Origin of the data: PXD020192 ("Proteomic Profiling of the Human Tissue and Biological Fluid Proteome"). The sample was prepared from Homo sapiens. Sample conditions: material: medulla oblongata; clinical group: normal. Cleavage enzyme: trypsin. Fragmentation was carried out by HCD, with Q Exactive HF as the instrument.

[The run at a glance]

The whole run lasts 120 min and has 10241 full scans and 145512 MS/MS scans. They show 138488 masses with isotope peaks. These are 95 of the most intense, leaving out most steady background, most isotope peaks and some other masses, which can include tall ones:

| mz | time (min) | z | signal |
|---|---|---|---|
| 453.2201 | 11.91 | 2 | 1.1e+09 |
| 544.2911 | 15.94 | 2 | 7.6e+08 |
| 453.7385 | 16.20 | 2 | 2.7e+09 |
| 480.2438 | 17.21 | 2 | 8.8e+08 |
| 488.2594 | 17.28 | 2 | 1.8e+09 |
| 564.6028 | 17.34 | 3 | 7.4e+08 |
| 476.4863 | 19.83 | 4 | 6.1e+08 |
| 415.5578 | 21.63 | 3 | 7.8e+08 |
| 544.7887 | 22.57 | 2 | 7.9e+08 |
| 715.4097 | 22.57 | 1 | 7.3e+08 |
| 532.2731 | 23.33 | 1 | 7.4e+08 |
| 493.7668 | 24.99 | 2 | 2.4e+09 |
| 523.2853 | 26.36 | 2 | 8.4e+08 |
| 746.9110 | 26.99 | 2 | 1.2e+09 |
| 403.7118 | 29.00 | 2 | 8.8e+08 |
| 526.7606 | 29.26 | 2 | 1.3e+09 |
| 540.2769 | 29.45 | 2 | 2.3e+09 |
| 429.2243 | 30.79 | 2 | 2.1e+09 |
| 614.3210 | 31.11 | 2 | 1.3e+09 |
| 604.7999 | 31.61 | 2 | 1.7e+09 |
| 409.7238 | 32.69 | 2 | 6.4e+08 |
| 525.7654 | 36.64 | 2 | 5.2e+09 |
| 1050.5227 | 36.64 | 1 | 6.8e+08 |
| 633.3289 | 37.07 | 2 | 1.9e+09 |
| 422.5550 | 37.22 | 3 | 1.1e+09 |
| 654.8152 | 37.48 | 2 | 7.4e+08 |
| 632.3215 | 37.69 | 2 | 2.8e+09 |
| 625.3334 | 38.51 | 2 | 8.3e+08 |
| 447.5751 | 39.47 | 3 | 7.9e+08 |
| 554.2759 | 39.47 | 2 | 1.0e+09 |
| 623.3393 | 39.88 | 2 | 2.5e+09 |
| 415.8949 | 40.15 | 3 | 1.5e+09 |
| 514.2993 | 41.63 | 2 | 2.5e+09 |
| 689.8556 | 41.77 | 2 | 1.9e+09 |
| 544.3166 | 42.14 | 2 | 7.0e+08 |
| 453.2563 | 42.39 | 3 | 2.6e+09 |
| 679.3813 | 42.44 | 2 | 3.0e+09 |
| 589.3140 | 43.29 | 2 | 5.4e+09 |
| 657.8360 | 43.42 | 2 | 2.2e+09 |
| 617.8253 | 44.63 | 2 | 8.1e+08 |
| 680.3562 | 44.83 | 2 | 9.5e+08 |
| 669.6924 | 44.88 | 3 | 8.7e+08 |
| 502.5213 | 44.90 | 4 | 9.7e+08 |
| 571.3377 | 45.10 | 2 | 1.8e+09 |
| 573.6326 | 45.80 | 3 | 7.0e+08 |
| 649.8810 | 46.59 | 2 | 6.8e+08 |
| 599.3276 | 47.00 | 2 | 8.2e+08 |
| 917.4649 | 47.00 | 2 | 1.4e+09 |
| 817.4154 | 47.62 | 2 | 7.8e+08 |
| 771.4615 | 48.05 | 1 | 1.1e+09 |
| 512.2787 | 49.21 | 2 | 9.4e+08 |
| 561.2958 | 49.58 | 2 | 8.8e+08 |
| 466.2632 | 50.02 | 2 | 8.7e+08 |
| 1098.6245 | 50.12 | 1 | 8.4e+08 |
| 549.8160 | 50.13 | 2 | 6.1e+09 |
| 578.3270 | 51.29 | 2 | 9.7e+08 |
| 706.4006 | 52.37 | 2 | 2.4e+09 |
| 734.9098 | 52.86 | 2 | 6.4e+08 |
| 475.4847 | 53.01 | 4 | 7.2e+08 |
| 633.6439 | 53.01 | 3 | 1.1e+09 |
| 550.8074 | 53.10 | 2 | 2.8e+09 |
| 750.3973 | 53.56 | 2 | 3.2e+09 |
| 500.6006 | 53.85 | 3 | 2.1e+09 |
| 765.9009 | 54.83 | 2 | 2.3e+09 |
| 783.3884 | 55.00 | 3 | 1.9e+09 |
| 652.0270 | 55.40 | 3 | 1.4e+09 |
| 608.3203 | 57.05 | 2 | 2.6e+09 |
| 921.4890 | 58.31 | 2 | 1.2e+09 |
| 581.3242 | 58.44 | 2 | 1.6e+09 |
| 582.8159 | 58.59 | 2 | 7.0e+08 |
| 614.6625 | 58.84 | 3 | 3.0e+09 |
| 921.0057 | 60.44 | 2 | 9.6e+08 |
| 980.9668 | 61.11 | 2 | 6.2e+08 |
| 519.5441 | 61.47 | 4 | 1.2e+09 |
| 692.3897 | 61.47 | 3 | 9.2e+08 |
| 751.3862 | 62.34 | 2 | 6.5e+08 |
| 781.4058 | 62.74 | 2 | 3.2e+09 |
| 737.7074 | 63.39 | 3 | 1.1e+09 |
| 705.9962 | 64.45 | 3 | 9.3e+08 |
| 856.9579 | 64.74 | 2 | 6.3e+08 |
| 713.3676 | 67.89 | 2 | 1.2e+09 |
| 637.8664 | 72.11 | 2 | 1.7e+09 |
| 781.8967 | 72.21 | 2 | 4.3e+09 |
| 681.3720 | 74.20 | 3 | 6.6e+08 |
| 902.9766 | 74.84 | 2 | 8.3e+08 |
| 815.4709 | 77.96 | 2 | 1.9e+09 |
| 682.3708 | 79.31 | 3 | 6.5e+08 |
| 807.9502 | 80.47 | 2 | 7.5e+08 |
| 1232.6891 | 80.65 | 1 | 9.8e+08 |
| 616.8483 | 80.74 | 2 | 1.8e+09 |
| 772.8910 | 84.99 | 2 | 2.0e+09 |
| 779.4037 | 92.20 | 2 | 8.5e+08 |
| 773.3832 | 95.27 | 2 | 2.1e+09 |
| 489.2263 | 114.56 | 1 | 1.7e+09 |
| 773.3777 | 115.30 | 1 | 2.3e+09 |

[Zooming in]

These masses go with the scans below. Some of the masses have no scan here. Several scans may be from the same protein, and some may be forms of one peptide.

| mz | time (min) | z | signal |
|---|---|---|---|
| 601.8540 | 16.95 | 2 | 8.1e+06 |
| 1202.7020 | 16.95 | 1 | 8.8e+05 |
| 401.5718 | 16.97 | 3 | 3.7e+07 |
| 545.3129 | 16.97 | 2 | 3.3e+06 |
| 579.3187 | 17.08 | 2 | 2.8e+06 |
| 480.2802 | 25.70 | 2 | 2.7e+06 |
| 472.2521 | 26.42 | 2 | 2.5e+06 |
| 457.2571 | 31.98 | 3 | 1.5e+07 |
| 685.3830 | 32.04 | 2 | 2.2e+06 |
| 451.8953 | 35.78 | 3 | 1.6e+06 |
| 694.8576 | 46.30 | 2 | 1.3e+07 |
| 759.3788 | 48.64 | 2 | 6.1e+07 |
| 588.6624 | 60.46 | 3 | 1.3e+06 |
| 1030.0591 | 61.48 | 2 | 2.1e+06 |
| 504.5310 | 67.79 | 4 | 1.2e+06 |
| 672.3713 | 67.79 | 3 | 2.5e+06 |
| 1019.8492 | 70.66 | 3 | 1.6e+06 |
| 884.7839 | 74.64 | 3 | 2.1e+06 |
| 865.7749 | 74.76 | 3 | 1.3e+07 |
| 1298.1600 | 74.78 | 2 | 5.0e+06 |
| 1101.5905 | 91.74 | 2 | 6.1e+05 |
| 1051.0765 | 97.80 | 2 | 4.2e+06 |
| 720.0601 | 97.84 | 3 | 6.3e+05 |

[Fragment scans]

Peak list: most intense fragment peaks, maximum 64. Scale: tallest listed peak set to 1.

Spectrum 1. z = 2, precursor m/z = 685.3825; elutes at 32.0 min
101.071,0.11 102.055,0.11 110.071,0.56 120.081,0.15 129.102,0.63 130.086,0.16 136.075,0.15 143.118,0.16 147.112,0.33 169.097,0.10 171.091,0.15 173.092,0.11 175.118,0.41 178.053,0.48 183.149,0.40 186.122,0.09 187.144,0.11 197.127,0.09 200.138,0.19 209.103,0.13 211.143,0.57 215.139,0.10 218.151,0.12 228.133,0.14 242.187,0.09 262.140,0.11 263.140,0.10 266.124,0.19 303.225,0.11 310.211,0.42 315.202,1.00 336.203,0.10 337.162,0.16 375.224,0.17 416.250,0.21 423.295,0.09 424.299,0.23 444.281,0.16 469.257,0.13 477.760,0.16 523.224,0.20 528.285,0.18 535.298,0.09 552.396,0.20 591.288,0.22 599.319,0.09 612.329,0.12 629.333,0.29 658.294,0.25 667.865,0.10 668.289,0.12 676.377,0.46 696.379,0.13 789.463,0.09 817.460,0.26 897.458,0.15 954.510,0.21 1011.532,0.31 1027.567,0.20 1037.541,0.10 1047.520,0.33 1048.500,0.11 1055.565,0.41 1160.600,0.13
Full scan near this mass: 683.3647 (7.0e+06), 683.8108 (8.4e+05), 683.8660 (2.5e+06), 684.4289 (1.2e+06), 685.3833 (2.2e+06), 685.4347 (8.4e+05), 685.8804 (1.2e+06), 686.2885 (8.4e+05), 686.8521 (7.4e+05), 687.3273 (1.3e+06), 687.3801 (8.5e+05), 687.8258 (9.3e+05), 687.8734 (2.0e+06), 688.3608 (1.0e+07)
Assignment: RVYGDIIHTPAK, probability 99%
From: Succinate-semialdehyde dehydrogenase, mitochondrial (ALDH5A1, P51649)
Peak assignments: {"immonium H": 110.07, "y1-H2O": 129.10, "y1-NH3": 130.09, "immonium Y": 136.08, "y1": 147.11, "y2-H2O": 200.14, "y2": 218.15, "y3": 315.20, "y4": 416.25, "b8++": 477.76, "b9++": 528.29, "y5-H2O": 535.30, "b5": 591.29, "b11++": 612.33, "prec-H2O++": 676.38, "a7": 789.46, "b7": 817.46, "b8": 954.51, "a9": 1027.57, "b9-H2O": 1037.54, "b9": 1055.57}

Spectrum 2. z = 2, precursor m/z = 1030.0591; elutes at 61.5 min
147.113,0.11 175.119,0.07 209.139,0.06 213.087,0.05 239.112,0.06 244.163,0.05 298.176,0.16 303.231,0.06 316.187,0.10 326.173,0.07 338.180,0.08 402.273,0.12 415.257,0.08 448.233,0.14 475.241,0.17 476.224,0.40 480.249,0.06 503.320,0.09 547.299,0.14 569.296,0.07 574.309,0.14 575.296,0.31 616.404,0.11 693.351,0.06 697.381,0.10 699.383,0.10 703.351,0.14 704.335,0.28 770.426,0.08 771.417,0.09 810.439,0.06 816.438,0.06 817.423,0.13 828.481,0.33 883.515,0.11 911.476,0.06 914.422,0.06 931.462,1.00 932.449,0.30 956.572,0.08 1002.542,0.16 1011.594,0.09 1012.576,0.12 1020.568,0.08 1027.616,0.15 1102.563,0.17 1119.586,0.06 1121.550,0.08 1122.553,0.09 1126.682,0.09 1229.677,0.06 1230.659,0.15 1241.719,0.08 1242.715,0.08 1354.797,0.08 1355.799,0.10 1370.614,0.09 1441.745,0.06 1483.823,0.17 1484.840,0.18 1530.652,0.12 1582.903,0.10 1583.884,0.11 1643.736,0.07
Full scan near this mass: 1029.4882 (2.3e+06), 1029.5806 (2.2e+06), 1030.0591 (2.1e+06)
Assignment: FWEIQGSSLKIPNVERR, probability 90%
From: Lysine-specific demethylase 5C (KDM5C, P41229)
Peak assignments: {"y1": 175.12, "b5": 704.34, "y6": 770.43, "y7": 883.52, "y8": 1011.59, "y12": 1355.80, "y13": 1483.82}

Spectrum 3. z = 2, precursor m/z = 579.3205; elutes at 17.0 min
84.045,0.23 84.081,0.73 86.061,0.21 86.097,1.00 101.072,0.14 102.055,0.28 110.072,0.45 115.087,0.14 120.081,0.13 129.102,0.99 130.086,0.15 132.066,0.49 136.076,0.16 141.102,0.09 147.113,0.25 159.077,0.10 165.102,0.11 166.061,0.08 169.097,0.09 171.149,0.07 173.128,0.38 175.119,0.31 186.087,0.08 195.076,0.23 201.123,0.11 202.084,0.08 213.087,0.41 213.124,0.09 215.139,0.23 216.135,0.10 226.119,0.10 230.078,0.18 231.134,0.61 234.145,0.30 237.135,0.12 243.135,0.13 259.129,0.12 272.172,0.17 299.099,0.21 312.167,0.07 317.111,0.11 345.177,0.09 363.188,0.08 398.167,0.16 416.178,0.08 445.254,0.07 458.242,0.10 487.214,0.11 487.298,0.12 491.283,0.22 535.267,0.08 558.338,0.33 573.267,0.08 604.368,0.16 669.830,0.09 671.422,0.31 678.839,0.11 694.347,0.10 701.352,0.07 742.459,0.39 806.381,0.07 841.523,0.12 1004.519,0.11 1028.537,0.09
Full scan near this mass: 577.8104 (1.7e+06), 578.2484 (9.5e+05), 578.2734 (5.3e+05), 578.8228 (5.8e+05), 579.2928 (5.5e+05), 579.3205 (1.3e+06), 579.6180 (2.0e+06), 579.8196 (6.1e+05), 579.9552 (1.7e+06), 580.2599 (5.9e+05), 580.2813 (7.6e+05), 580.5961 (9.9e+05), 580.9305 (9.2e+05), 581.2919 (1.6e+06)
Assignment: (cam)-DGSVAIASKPR, probability 40%; else D(cam)GSVAIASKPR, probability 15%
Positional isomers that this scan does not fully resolve.
From: Succinyl-CoA:3-ketoacid coenzyme A transferase 1, mitochondrial (OXCT1, P55809), if the peptide is right
Peak assignments, assuming the first: {"immonium K-NH3": 84.08, "immonium L/I": 86.10, "y1": 175.12, "a2": 202.08, "b2": 230.08, "y2": 272.17, "b3-H2O": 299.10, "b3": 317.11, "b4-H2O": 398.17, "b4": 416.18, "b5": 487.21, "y4": 487.30, "y5": 558.34, "y6": 671.42, "y7": 742.46, "y8": 841.52}

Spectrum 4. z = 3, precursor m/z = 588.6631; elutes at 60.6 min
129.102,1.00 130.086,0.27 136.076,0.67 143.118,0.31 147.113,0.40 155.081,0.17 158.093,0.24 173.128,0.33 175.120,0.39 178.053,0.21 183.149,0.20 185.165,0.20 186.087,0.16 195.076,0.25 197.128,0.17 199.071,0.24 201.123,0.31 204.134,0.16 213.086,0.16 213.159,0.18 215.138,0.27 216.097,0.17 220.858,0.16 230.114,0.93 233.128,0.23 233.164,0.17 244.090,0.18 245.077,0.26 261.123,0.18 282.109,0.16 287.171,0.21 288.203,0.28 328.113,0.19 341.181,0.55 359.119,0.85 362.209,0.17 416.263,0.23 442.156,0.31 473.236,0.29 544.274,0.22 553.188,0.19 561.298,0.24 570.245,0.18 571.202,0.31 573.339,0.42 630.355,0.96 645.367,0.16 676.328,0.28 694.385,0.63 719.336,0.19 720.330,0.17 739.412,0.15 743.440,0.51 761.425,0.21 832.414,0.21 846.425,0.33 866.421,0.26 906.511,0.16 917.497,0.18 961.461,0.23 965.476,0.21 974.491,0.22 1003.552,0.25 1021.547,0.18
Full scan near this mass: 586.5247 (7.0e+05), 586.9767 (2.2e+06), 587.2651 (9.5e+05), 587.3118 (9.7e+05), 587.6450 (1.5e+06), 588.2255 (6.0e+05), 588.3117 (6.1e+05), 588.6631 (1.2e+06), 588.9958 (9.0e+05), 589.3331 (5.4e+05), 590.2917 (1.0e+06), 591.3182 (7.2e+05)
Assignment: LKENLYPYLGPSTLR, probability 99%
From: Vacuolar protein sorting-associated protein 45 (VPS45, Q9NRW7)
Peak assignments: {"immonium Y": 136.08, "y1-NH3": 158.09, "y1": 175.12, "y5++": 287.17, "y2": 288.20, "y5": 573.34, "y6": 630.36, "y7": 743.44, "b6": 761.43, "y8": 906.51, "y9": 1003.55, "b8": 1021.55}

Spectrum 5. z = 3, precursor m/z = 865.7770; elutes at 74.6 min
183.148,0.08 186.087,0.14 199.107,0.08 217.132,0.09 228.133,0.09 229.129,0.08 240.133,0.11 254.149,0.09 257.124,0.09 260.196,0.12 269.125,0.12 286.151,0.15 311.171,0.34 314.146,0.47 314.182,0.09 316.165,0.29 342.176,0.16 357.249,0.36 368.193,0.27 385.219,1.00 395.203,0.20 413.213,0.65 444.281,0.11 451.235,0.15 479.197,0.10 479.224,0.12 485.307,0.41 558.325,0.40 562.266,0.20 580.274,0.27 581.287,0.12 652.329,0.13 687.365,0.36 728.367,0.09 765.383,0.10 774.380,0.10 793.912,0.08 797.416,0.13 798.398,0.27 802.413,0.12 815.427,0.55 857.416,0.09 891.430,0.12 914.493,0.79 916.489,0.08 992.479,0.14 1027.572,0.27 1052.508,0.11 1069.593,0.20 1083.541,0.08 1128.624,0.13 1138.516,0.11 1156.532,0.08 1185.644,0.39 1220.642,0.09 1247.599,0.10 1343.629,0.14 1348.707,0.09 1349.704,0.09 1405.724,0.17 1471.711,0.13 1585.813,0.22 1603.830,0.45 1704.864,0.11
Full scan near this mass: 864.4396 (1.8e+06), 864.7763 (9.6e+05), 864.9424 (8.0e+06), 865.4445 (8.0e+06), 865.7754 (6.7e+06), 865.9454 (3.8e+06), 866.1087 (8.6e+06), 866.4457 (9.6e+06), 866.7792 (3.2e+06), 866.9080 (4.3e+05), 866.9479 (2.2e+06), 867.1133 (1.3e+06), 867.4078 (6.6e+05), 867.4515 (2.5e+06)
Assignment: AGGAGVPAFYTPTGYGTLVQEGGSPIK, probability 99%
From: Succinyl-CoA:3-ketoacid coenzyme A transferase 1, mitochondrial (OXCT1, P55809)
Peak assignments: {"b3": 186.09, "int TP": 199.11, "int VQ": 228.13, "a4": 229.13, "int GVP": 254.15, "b4": 257.12, "y2": 260.20, "a5": 286.15, "b5": 314.15, "int PAF": 316.17, "y3": 357.25, "a6": 385.22, "b6-H2O": 395.20, "b6": 413.21, "y4": 444.28, "y6": 558.33, "int PAFYT": 580.27, "y7": 687.37, "b9": 728.37, "y16-NH3++": 793.91, "y8-H2O": 797.42, "y8-NH3": 798.40, "y16++": 802.41, "y8": 815.43, "b10": 891.43, "y9": 914.49, "b11": 992.48, "y10": 1027.57, "y21-NH3++": 1083.54, "y11": 1128.62, "y12": 1185.64, "b14": 1247.60, "y13": 1348.71, "y13 13C": 1349.70, "y14": 1405.72, "y16-H2O": 1585.81, "y16": 1603.83, "y17": 1704.86}

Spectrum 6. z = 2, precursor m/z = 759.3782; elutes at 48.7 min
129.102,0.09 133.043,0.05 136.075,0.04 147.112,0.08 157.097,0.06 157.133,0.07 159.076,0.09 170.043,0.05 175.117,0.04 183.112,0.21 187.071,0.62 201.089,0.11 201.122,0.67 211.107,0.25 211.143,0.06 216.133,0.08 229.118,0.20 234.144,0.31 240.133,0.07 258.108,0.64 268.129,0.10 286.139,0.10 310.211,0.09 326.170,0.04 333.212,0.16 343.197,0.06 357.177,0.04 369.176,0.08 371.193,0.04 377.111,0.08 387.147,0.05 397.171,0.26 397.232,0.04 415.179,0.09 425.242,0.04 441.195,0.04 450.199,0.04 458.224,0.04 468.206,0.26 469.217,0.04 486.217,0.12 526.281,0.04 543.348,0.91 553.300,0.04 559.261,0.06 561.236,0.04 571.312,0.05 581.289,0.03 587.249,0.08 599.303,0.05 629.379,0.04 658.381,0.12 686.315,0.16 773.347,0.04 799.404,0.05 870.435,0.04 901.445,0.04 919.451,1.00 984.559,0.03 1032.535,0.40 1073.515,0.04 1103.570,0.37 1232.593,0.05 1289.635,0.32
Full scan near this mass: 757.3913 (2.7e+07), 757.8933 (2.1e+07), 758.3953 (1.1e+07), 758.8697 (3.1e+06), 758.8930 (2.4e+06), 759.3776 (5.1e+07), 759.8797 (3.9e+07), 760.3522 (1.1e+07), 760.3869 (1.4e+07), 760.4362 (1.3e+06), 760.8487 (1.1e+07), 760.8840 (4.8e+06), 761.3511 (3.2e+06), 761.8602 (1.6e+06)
Assignment: EVGEAIC(cam)TDPLVSK, probability 99%
From: Succinate-semialdehyde dehydrogenase, mitochondrial (ALDH5A1, P51649)
Peak assignments: {"y1-H2O": 129.10, "immonium C(cam)": 133.04, "y1": 147.11, "int VG": 157.10, "int GE-CO": 159.08, "int GE": 187.07, "a2": 201.12, "b2-H2O": 211.11, "int PL": 211.14, "y2-H2O": 216.13, "b2": 229.12, "y2": 234.14, "int GEA": 258.11, "b3-H2O": 268.13, "b3": 286.14, "int PLV": 310.21, "int DPL": 326.17, "y3": 333.21, "int VGEA": 357.18, "int GEAI": 371.19, "int C(cam)TD": 377.11, "b4-H2O": 397.17, "b4": 415.18, "a5": 458.22, "b5-H2O": 468.21, "b5": 486.22, "y5": 543.35, "b6-H2O": 581.29, "b6": 599.30, "y6": 658.38, "y8-H2O": 901.45, "y8": 919.45, "y9": 1032.54, "y10": 1103.57, "y12": 1289.64}

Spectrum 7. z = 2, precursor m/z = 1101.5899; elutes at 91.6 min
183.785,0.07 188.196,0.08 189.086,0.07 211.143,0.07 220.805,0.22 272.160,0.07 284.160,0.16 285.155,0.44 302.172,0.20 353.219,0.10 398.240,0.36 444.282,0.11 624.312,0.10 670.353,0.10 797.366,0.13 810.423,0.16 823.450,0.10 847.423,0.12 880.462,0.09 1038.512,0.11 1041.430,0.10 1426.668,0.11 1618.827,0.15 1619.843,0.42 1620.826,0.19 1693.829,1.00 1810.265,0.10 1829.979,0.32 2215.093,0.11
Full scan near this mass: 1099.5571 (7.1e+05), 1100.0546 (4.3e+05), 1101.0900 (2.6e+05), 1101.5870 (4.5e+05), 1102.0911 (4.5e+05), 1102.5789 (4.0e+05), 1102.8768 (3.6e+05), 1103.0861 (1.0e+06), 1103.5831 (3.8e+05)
Assignment: TSLAPLPC(cam)YVYLIEHPSLK picked at isotope +1, probability 90%
From: Aspartoacylase (ASPA, P45381)
Peak assignments: {"b2": 189.09, "b3-H2O": 284.16, "b3": 302.17, "y4": 444.28, "y13": 1618.83, "y13 13C": 1619.84, "b14": 1620.83}

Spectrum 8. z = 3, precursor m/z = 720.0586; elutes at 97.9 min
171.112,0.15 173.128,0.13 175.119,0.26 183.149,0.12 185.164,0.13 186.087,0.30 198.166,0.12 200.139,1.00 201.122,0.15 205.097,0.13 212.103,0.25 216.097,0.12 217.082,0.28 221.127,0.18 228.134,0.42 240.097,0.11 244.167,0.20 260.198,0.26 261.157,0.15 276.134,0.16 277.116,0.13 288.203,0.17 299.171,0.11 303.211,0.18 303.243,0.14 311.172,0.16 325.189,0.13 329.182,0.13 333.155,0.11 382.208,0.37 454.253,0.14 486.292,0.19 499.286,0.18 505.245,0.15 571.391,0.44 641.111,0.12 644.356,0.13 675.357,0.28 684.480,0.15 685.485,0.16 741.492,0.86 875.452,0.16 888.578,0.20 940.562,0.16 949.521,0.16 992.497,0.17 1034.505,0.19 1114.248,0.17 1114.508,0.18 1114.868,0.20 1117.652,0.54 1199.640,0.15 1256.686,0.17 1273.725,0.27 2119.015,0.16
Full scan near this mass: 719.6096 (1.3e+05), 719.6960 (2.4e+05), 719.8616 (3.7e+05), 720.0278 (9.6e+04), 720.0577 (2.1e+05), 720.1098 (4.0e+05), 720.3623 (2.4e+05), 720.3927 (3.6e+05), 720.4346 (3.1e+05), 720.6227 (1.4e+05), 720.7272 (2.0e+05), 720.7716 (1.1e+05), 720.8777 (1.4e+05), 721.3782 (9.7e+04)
Assignment: (cam)-GLTAVSNNAGVDNFGLGLLLR, probability 75%
From: Succinyl-CoA:3-ketoacid coenzyme A transferase 1, mitochondrial (OXCT1, P55809), if the peptide is right
Peak assignments: {"int AV": 171.11, "y1": 175.12, "int NA": 186.09, "a2": 200.14, "int FG": 205.10, "b2": 228.13, "y2": 288.20, "b3-H2O": 311.17, "b3": 329.18, "b4-H2O": 382.21, "b5": 499.29, "y5": 571.39, "y6": 684.48, "y7": 741.49, "y8": 888.58, "y10": 1117.65, "y12-NH3": 1256.69, "y12": 1273.73}

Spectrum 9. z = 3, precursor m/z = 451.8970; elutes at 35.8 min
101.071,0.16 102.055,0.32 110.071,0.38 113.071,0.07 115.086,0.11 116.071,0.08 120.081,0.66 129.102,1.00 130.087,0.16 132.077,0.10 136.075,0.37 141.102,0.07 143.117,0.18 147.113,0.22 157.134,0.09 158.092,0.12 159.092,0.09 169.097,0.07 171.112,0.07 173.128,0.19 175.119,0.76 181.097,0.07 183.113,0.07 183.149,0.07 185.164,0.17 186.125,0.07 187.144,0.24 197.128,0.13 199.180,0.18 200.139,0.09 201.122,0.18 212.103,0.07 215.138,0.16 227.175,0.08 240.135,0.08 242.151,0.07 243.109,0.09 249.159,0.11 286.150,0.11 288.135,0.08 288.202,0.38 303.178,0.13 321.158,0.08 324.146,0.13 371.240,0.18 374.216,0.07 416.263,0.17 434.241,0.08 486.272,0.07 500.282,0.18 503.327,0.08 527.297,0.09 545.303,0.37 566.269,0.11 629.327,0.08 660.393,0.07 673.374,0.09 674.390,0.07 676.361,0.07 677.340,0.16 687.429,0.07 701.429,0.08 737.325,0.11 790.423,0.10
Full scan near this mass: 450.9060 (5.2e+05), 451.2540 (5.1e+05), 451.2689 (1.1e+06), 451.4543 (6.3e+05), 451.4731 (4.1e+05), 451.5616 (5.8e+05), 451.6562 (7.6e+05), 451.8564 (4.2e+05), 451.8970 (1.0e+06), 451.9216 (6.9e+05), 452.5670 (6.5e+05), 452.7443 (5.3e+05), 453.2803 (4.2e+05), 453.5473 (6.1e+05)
Assignment: HWLENGAEIQR picked at isotope +1, probability 98%
From: Aspartoacylase (ASPA, P45381)
Peak assignments: {"immonium Q": 101.07, "immonium E": 102.06, "immonium H": 110.07, "y1-NH3": 158.09, "immonium W": 159.09, "y1": 175.12, "int NGA": 243.11, "y2-NH3": 286.15, "y2": 303.18, "b2": 324.15, "y3": 416.26, "y4-H2O": 527.30, "y4": 545.30, "b4": 566.27, "y6": 673.37, "b6": 737.33}

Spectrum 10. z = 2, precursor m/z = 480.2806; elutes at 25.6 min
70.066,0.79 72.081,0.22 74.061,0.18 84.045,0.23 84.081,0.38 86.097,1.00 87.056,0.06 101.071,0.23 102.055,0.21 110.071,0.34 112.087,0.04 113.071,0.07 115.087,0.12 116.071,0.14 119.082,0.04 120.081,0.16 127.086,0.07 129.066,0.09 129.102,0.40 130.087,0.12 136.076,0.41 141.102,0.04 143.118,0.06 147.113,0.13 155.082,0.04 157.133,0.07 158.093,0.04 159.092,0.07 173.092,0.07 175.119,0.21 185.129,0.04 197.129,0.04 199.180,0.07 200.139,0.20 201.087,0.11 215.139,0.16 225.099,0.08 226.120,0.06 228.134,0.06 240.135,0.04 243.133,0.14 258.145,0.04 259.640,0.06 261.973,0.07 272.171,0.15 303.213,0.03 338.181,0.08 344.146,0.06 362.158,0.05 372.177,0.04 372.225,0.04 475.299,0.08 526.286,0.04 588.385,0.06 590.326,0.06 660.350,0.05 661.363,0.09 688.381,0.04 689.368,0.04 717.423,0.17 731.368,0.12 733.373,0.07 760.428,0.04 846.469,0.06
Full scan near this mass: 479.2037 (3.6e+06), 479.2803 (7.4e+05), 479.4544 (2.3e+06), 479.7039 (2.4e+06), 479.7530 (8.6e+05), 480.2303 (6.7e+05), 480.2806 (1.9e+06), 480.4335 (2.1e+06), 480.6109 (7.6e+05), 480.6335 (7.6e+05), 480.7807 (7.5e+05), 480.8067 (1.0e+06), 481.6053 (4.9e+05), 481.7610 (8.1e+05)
Assignment: LEELATKR, probability 90%
From: Tubulin polymerization-promoting protein family member 3 (TPPP3, Q9BW30)
Peak assignments: {"immonium T": 74.06, "immonium E-H2O": 84.05, "immonium K-NH3": 84.08, "immonium L/I": 86.10, "immonium E": 102.06, "immonium R-NH3": 112.09, "y1-NH3": 158.09, "y1": 175.12, "a2": 215.14, "b2": 243.13, "y2": 303.21, "b3": 372.18, "y4": 475.30, "y5": 588.39, "y6": 717.42, "y7": 846.47}

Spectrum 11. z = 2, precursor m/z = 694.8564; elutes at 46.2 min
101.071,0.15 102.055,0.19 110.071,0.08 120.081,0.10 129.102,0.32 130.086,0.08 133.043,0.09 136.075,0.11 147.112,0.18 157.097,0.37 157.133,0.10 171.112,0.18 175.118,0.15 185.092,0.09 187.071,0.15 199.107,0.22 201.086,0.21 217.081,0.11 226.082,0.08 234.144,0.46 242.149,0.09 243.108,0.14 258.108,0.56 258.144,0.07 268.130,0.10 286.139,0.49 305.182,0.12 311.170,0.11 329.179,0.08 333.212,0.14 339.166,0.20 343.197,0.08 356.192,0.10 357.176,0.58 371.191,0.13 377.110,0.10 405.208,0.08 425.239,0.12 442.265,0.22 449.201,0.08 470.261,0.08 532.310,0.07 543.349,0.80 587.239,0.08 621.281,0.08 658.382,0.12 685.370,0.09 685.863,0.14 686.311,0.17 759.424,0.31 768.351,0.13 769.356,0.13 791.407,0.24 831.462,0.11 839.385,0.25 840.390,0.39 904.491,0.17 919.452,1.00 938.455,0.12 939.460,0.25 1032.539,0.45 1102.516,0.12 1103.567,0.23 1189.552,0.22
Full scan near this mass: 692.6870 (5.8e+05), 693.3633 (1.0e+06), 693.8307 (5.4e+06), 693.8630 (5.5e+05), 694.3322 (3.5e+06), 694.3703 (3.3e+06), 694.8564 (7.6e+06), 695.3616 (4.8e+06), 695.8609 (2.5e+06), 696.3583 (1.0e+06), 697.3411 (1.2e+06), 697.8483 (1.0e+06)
Relative to scan 6, the neutral mass is about 129.04 Da lighter. The peaks in common include that scan's y1, y2, y3, y5, y8, y9 and y10. Shifted by that mass: scan 6's b3 to 157.10 (b2 here), b4 to 286.14 (b3 here), b5 to 357.18 (b4 here), b6 to 470.26 (b5 here).
Assignment: VGEAIC(cam)TDPLVSK, probability 99%
From: Succinate-semialdehyde dehydrogenase, mitochondrial (ALDH5A1, P51649)
Peak assignments: {"immonium E": 102.06, "a2": 129.10, "y1-NH3": 130.09, "immonium C(cam)": 133.04, "y1": 147.11, "b2": 157.10, "int GE": 187.07, "int EA": 201.09, "int TD": 217.08, "y2": 234.14, "int GEA": 258.11, "a3": 258.14, "b3-H2O": 268.13, "b3": 286.14, "a4": 329.18, "y3": 333.21, "b4-H2O": 339.17, "b4": 357.18, "int GEAI": 371.19, "int C(cam)TD": 377.11, "int DPLV": 425.24, "a5": 442.27, "b5": 470.26, "y5": 543.35, "y7": 759.42, "y8": 919.45, "y9": 1032.54, "y10": 1103.57}

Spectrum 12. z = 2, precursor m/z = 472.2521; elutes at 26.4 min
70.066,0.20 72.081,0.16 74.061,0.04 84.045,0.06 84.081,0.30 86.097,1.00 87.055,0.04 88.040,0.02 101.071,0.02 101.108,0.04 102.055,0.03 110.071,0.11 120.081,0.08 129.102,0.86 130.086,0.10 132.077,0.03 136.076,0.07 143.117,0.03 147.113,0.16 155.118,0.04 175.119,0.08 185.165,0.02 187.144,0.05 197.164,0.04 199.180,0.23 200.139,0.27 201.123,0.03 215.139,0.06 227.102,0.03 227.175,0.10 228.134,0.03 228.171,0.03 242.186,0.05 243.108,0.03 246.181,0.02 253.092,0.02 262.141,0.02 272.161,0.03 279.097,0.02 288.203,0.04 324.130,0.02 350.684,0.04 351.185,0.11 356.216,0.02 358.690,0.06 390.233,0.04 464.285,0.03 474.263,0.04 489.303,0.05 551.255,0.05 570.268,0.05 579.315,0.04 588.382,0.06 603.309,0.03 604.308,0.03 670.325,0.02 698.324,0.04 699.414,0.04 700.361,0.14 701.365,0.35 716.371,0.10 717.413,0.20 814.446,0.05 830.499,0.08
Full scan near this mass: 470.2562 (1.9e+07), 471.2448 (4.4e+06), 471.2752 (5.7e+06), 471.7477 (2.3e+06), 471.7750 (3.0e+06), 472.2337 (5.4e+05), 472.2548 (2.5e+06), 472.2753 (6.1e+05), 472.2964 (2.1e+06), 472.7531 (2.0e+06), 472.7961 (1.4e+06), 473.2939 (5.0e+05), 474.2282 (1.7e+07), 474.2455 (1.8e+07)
Assignment: (cam)-GIHDAFVK, probability 65%
From: Succinate-semialdehyde dehydrogenase, mitochondrial (ALDH5A1, P51649), if the peptide is right
Peak assignments: {"immonium V": 72.08, "immonium K-NH3": 84.08, "immonium L/I": 86.10, "a1": 87.06, "immonium D": 88.04, "immonium K": 101.11, "immonium H": 110.07, "immonium F": 120.08, "y1-H2O": 129.10, "y1-NH3": 130.09, "y1": 147.11, "a2": 200.14, "b2": 228.13, "y2-H2O": 228.17, "y2": 246.18, "int HDA": 324.13, "y6++": 358.69, "y4": 464.29, "b5": 551.26, "y5": 579.32, "a6": 670.33, "b6": 698.32, "y6": 716.37}

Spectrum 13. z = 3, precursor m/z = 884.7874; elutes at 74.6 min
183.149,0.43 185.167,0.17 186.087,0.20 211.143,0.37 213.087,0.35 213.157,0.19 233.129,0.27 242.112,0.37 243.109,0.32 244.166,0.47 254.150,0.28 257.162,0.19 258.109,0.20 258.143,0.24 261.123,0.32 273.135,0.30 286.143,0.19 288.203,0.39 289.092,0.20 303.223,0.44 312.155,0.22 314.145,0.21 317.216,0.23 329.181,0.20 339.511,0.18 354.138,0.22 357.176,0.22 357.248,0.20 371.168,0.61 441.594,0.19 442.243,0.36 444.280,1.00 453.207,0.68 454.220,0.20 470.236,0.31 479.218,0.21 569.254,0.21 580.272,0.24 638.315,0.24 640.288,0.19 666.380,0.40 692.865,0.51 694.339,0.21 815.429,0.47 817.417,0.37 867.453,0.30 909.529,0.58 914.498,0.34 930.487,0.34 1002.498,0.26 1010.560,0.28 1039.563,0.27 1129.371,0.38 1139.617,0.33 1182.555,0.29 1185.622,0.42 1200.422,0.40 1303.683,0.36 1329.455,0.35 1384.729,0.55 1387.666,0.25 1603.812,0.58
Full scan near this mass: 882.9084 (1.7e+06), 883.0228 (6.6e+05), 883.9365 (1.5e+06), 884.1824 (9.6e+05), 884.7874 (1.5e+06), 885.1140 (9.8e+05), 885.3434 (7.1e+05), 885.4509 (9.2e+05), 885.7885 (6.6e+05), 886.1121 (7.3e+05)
Assignment: (cam)-AGGAGVPAFYTPTGYGTLVQEGGSPIK, probability 40%
From: Succinyl-CoA:3-ketoacid coenzyme A transferase 1, mitochondrial (OXCT1, P55809), if the peptide is right
Peak assignments: {"b2": 186.09, "int GSP": 242.11, "b3": 243.11, "int GVP": 254.15, "b4": 314.15, "int VQE": 357.18, "y3": 357.25, "b5": 371.17, "a6": 442.24, "y4": 444.28, "b6": 470.24, "int PAFYT": 580.27, "b8": 638.32, "y8": 815.43, "y9": 914.50, "y10-NH3": 1010.56, "y16": 1603.81}

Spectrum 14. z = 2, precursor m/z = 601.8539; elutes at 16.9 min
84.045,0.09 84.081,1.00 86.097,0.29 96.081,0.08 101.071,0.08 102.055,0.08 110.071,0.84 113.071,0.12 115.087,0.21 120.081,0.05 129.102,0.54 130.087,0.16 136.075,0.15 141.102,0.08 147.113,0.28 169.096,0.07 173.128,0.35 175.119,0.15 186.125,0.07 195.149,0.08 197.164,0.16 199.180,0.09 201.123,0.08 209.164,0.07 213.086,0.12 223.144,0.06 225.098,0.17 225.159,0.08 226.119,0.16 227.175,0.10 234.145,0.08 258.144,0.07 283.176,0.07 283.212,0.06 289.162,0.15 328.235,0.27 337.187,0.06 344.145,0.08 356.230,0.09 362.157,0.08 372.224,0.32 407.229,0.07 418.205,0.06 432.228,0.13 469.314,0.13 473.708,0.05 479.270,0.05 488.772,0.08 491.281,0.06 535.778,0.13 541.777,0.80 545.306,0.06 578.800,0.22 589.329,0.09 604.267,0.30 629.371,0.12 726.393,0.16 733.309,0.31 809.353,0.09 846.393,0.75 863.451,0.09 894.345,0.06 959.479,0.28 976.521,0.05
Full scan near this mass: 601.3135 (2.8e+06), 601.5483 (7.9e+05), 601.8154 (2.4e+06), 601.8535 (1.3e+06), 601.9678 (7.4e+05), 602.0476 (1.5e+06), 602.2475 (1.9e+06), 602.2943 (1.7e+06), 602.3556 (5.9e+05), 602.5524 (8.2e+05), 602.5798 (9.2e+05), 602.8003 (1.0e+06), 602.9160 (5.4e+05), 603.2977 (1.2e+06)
Assignment: ILLHHAANSVK, probability 99%
From: Succinate-semialdehyde dehydrogenase, mitochondrial (ALDH5A1, P51649)
Peak assignments: {"immonium K-NH3": 84.08, "immonium L/I": 86.10, "immonium H": 110.07, "y1-H2O": 129.10, "y1-NH3": 130.09, "y1": 147.11, "a2": 199.18, "b2-H2O": 209.16, "b2": 227.18, "y8++": 432.23, "b9++": 479.27, "y9++": 488.77, "y10++": 545.31, "y6": 589.33, "y7": 726.39, "y8": 863.45, "y9": 976.52}

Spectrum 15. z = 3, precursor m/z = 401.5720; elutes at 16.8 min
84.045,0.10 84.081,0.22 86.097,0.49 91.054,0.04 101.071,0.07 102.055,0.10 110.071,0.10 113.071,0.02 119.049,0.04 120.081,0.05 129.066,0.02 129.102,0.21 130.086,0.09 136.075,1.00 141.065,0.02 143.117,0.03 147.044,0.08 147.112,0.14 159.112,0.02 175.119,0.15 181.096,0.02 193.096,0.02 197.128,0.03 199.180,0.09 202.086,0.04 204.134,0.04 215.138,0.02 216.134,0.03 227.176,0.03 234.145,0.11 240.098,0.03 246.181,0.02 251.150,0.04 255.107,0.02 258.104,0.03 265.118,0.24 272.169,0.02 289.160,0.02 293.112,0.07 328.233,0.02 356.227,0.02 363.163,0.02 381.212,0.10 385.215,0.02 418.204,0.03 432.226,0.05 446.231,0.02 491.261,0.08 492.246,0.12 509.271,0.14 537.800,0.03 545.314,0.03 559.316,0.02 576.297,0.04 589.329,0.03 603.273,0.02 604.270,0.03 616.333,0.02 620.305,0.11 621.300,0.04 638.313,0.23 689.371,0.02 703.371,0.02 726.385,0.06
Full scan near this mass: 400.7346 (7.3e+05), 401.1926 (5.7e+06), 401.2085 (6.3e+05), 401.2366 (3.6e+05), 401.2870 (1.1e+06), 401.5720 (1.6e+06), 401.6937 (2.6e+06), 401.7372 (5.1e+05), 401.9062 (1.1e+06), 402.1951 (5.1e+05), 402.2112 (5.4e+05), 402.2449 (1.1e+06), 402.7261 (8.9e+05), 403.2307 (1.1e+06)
The same neutral mass as scan 14, in a different charge state and at about the same time. The peaks in common include scan 14's b2, y1, y6, y7, y8++ and y10++.
Assignment: ILLHHAANSVK, probability 99%
From: Succinate-semialdehyde dehydrogenase, mitochondrial (ALDH5A1, P51649)
Peak assignments: {"immonium K-NH3": 84.08, "immonium L/I": 86.10, "immonium H": 110.07, "y1-H2O": 129.10, "y1-NH3": 130.09, "y1": 147.11, "a2": 199.18, "b2": 227.18, "y2": 246.18, "y8++": 432.23, "y10++": 545.31, "y6": 589.33, "y7": 726.39}

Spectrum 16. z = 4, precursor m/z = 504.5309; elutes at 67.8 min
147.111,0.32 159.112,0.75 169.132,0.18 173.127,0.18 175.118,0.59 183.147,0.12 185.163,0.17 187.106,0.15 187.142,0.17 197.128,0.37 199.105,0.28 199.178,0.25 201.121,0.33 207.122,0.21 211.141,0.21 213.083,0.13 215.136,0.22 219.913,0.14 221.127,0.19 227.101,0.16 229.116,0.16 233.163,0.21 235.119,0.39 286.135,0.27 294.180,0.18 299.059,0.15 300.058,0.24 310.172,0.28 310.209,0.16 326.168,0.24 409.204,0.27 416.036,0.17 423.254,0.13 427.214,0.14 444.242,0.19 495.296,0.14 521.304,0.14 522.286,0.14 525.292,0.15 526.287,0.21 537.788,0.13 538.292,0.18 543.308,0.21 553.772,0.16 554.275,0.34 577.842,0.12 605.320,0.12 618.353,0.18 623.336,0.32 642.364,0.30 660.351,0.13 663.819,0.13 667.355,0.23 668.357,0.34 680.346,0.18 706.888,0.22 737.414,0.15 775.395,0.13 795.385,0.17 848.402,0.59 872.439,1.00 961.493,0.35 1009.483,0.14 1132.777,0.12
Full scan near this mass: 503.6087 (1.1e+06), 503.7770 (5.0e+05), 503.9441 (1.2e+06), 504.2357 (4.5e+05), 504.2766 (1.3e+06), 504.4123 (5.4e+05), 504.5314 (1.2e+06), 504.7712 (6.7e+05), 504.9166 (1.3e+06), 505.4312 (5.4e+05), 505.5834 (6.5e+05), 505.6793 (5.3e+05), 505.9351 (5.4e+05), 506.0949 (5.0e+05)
Assignment: DKTVVLGDLLIDDKDTVR, probability 90%
From: 5'(3')-deoxyribonucleotidase, cytosolic type (NT5C, Q8TCD5)
Peak assignments: {"y1": 175.12, "b2-NH3": 227.10, "b4-NH3": 427.21, "b4": 444.24, "b5-H2O": 525.29, "b5-NH3": 526.29, "y9++": 537.79, "b5": 543.31, "y5": 618.35, "y12++": 680.35, "y7": 848.40, "y8": 961.49}

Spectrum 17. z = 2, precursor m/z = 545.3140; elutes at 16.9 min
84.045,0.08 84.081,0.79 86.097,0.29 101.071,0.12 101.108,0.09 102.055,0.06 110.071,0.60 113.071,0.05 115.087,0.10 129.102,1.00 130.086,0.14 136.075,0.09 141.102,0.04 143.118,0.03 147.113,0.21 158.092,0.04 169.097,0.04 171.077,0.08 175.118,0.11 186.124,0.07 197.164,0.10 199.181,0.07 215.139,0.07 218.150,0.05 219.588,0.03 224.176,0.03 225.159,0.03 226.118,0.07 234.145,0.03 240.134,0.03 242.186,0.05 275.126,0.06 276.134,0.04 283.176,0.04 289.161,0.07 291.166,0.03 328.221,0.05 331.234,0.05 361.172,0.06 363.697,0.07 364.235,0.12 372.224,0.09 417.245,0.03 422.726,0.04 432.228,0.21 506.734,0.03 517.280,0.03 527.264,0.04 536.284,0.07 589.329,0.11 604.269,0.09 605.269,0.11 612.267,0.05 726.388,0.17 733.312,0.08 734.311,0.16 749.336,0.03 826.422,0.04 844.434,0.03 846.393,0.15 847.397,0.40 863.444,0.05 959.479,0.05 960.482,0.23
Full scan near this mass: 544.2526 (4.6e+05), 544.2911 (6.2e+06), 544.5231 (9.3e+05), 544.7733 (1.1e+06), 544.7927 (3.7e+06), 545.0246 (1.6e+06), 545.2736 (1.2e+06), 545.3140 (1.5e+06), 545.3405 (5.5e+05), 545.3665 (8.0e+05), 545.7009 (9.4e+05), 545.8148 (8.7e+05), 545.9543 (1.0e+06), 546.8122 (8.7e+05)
Against scan 14, this peptide measures about 113.08 Da lighter. The two peak together, so the shorter may have broken off the longer in the ion source. The peaks in common include that scan's y1, y6, y7, y8 and y8++. Shifted by that mass, divided by the ion's charge: that scan's b9++ to 422.73 (b8++ here).
Assignment: LLHHAANSVK, probability 99%
From: Succinate-semialdehyde dehydrogenase, mitochondrial (ALDH5A1, P51649)
Peak assignments: {"immonium K-NH3": 84.08, "immonium L/I": 86.10, "immonium K": 101.11, "immonium H": 110.07, "y1-H2O": 129.10, "y1-NH3": 130.09, "y1": 147.11, "a2": 199.18, "y7++": 363.70, "b3": 364.24, "b8++": 422.73, "y8++": 432.23, "y6": 589.33, "y7": 726.39, "b8-H2O": 826.42, "b8": 844.43, "y8": 863.44}

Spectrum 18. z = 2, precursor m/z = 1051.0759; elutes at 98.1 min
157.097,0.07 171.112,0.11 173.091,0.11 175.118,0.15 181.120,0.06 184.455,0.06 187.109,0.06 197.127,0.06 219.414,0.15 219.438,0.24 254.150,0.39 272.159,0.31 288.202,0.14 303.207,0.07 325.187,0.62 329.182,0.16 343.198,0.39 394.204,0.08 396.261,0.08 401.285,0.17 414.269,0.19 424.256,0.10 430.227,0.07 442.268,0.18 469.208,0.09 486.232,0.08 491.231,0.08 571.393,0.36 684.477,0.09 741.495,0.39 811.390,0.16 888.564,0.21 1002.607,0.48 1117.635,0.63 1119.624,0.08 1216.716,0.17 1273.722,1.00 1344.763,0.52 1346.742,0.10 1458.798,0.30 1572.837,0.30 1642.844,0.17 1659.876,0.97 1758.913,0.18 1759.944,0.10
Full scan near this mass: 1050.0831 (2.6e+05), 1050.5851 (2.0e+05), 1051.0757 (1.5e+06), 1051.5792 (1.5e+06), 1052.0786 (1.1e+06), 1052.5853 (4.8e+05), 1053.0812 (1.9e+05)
Assignment: GLTAVSNNAGVDNFGLGLLLR, probability 99%
From: Succinyl-CoA:3-ketoacid coenzyme A transferase 1, mitochondrial (OXCT1, P55809)
Peak assignments: {"int GV": 157.10, "b2": 171.11, "int TA": 173.09, "y1": 175.12, "int VS": 187.11, "b3-H2O": 254.15, "b3": 272.16, "y2": 288.20, "b4-H2O": 325.19, "b4": 343.20, "y3": 401.29, "a5": 414.27, "b5-H2O": 424.26, "b5": 442.27, "y5": 571.39, "y6": 684.48, "y7": 741.50, "b9-NH3": 811.39, "y8": 888.56, "y9": 1002.61, "y10": 1117.64, "y11": 1216.72, "y12": 1273.72, "y13": 1344.76, "y14": 1458.80, "y15": 1572.84, "y16-NH3": 1642.84, "y16": 1659.88}

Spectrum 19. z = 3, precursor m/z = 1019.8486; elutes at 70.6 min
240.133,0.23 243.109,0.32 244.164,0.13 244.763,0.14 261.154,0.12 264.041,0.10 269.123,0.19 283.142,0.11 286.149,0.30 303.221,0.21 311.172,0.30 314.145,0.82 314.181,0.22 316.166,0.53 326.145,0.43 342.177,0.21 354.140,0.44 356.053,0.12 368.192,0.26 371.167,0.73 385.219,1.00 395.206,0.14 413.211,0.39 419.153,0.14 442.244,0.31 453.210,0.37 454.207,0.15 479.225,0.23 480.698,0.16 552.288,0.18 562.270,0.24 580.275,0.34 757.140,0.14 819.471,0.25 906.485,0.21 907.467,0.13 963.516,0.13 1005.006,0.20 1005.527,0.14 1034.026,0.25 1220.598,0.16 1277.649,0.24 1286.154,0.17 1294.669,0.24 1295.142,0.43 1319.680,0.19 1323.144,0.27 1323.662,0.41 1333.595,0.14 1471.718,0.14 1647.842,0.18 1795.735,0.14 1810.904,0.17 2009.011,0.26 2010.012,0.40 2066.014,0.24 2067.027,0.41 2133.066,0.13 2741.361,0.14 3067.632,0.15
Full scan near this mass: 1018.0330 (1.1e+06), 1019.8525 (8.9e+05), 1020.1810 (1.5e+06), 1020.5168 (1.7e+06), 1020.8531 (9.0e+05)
Assignment: (cam)-AGGAGVPAFYTPTGYGTLVQEGGSPIKYNK, probability 30%
From: Succinyl-CoA:3-ketoacid coenzyme A transferase 1, mitochondrial (OXCT1, P55809), if the peptide is right
Peak assignments: {"b3": 243.11, "y2": 261.15, "a4": 286.15, "b4": 314.15, "b5": 371.17, "int PAFY": 479.23, "int PAFYT": 580.28, "y8": 906.49, "y9": 963.52, "y19++": 1005.01, "y11": 1220.60, "y24-NH3++": 1286.15, "y24++": 1294.67, "y12": 1319.68, "y17": 1810.90, "y19": 2009.01, "y19 13C": 2010.01}

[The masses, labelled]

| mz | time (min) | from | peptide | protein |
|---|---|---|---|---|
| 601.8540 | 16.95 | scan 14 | ILLHHAANSVK | ALDH5A1 |
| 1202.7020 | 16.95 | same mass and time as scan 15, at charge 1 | ILLHHAANSVK | ALDH5A1 |
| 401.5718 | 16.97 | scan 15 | ILLHHAANSVK | ALDH5A1 |
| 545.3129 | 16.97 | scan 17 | LLHHAANSVK | ALDH5A1 |
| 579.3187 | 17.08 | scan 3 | (cam)-DGSVAIASKPR (only a guess) | OXCT1, if the peptide is right |
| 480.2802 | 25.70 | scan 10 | LEELATKR | TPPP3 |
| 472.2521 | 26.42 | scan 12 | (cam)-GIHDAFVK (uncertain) | ALDH5A1, if the peptide is right |
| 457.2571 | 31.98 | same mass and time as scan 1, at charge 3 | RVYGDIIHTPAK | ALDH5A1 |
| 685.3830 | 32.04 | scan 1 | RVYGDIIHTPAK | ALDH5A1 |
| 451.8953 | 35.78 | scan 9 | HWLENGAEIQR picked at isotope +1 | ASPA |
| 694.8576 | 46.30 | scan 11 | VGEAIC(cam)TDPLVSK | ALDH5A1 |
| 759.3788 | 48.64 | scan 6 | EVGEAIC(cam)TDPLVSK | ALDH5A1 |
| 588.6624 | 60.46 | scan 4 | LKENLYPYLGPSTLR | VPS45 |
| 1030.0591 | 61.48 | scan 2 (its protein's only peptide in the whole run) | FWEIQGSSLKIPNVERR | KDM5C (rests on one peptide) |
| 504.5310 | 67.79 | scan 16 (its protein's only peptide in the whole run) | DKTVVLGDLLIDDKDTVR | NT5C (rests on one peptide) |
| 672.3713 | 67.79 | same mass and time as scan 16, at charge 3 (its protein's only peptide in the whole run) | DKTVVLGDLLIDDKDTVR | NT5C (rests on one peptide) |
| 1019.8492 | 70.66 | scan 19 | (cam)-AGGAGVPAFYTPTGYGTLVQEGGSPIKYNK (only a guess) | OXCT1, if the peptide is right |
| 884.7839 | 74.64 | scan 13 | (cam)-AGGAGVPAFYTPTGYGTLVQEGGSPIK (only a guess) | OXCT1, if the peptide is right |
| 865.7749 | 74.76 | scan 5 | AGGAGVPAFYTPTGYGTLVQEGGSPIK | OXCT1 |
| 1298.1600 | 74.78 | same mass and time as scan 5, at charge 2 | AGGAGVPAFYTPTGYGTLVQEGGSPIK | OXCT1 |
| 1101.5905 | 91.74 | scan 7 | TSLAPLPC(cam)YVYLIEHPSLK picked at isotope +1 | ASPA |
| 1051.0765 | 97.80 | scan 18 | GLTAVSNNAGVDNFGLGLLLR | OXCT1 |
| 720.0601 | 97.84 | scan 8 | (cam)-GLTAVSNNAGVDNFGLGLLLR (uncertain) | OXCT1, if the peptide is right |

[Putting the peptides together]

- Scans 1, 6, 11, 14, 15 and 17: 5 peptides of Succinate-semialdehyde dehydrogenase, mitochondrial (ALDH5A1, P51649). These scans cover residues 173-184, 266-279 and 291-301 of its 535 residues. Scan 12 may belong here too.
- Scans 5 and 18: 2 peptides of Succinyl-CoA:3-ketoacid coenzyme A transferase 1, mitochondrial (OXCT1, P55809). These scans cover residues 84-104 and 147-173 of its 520 residues. Scans 3, 8, 13 and 19 may belong here too.
- Scans 7 and 9: 2 peptides of Aspartoacylase (ASPA, P45381). These scans cover residues 33-43 and 145-163 of its 313 residues.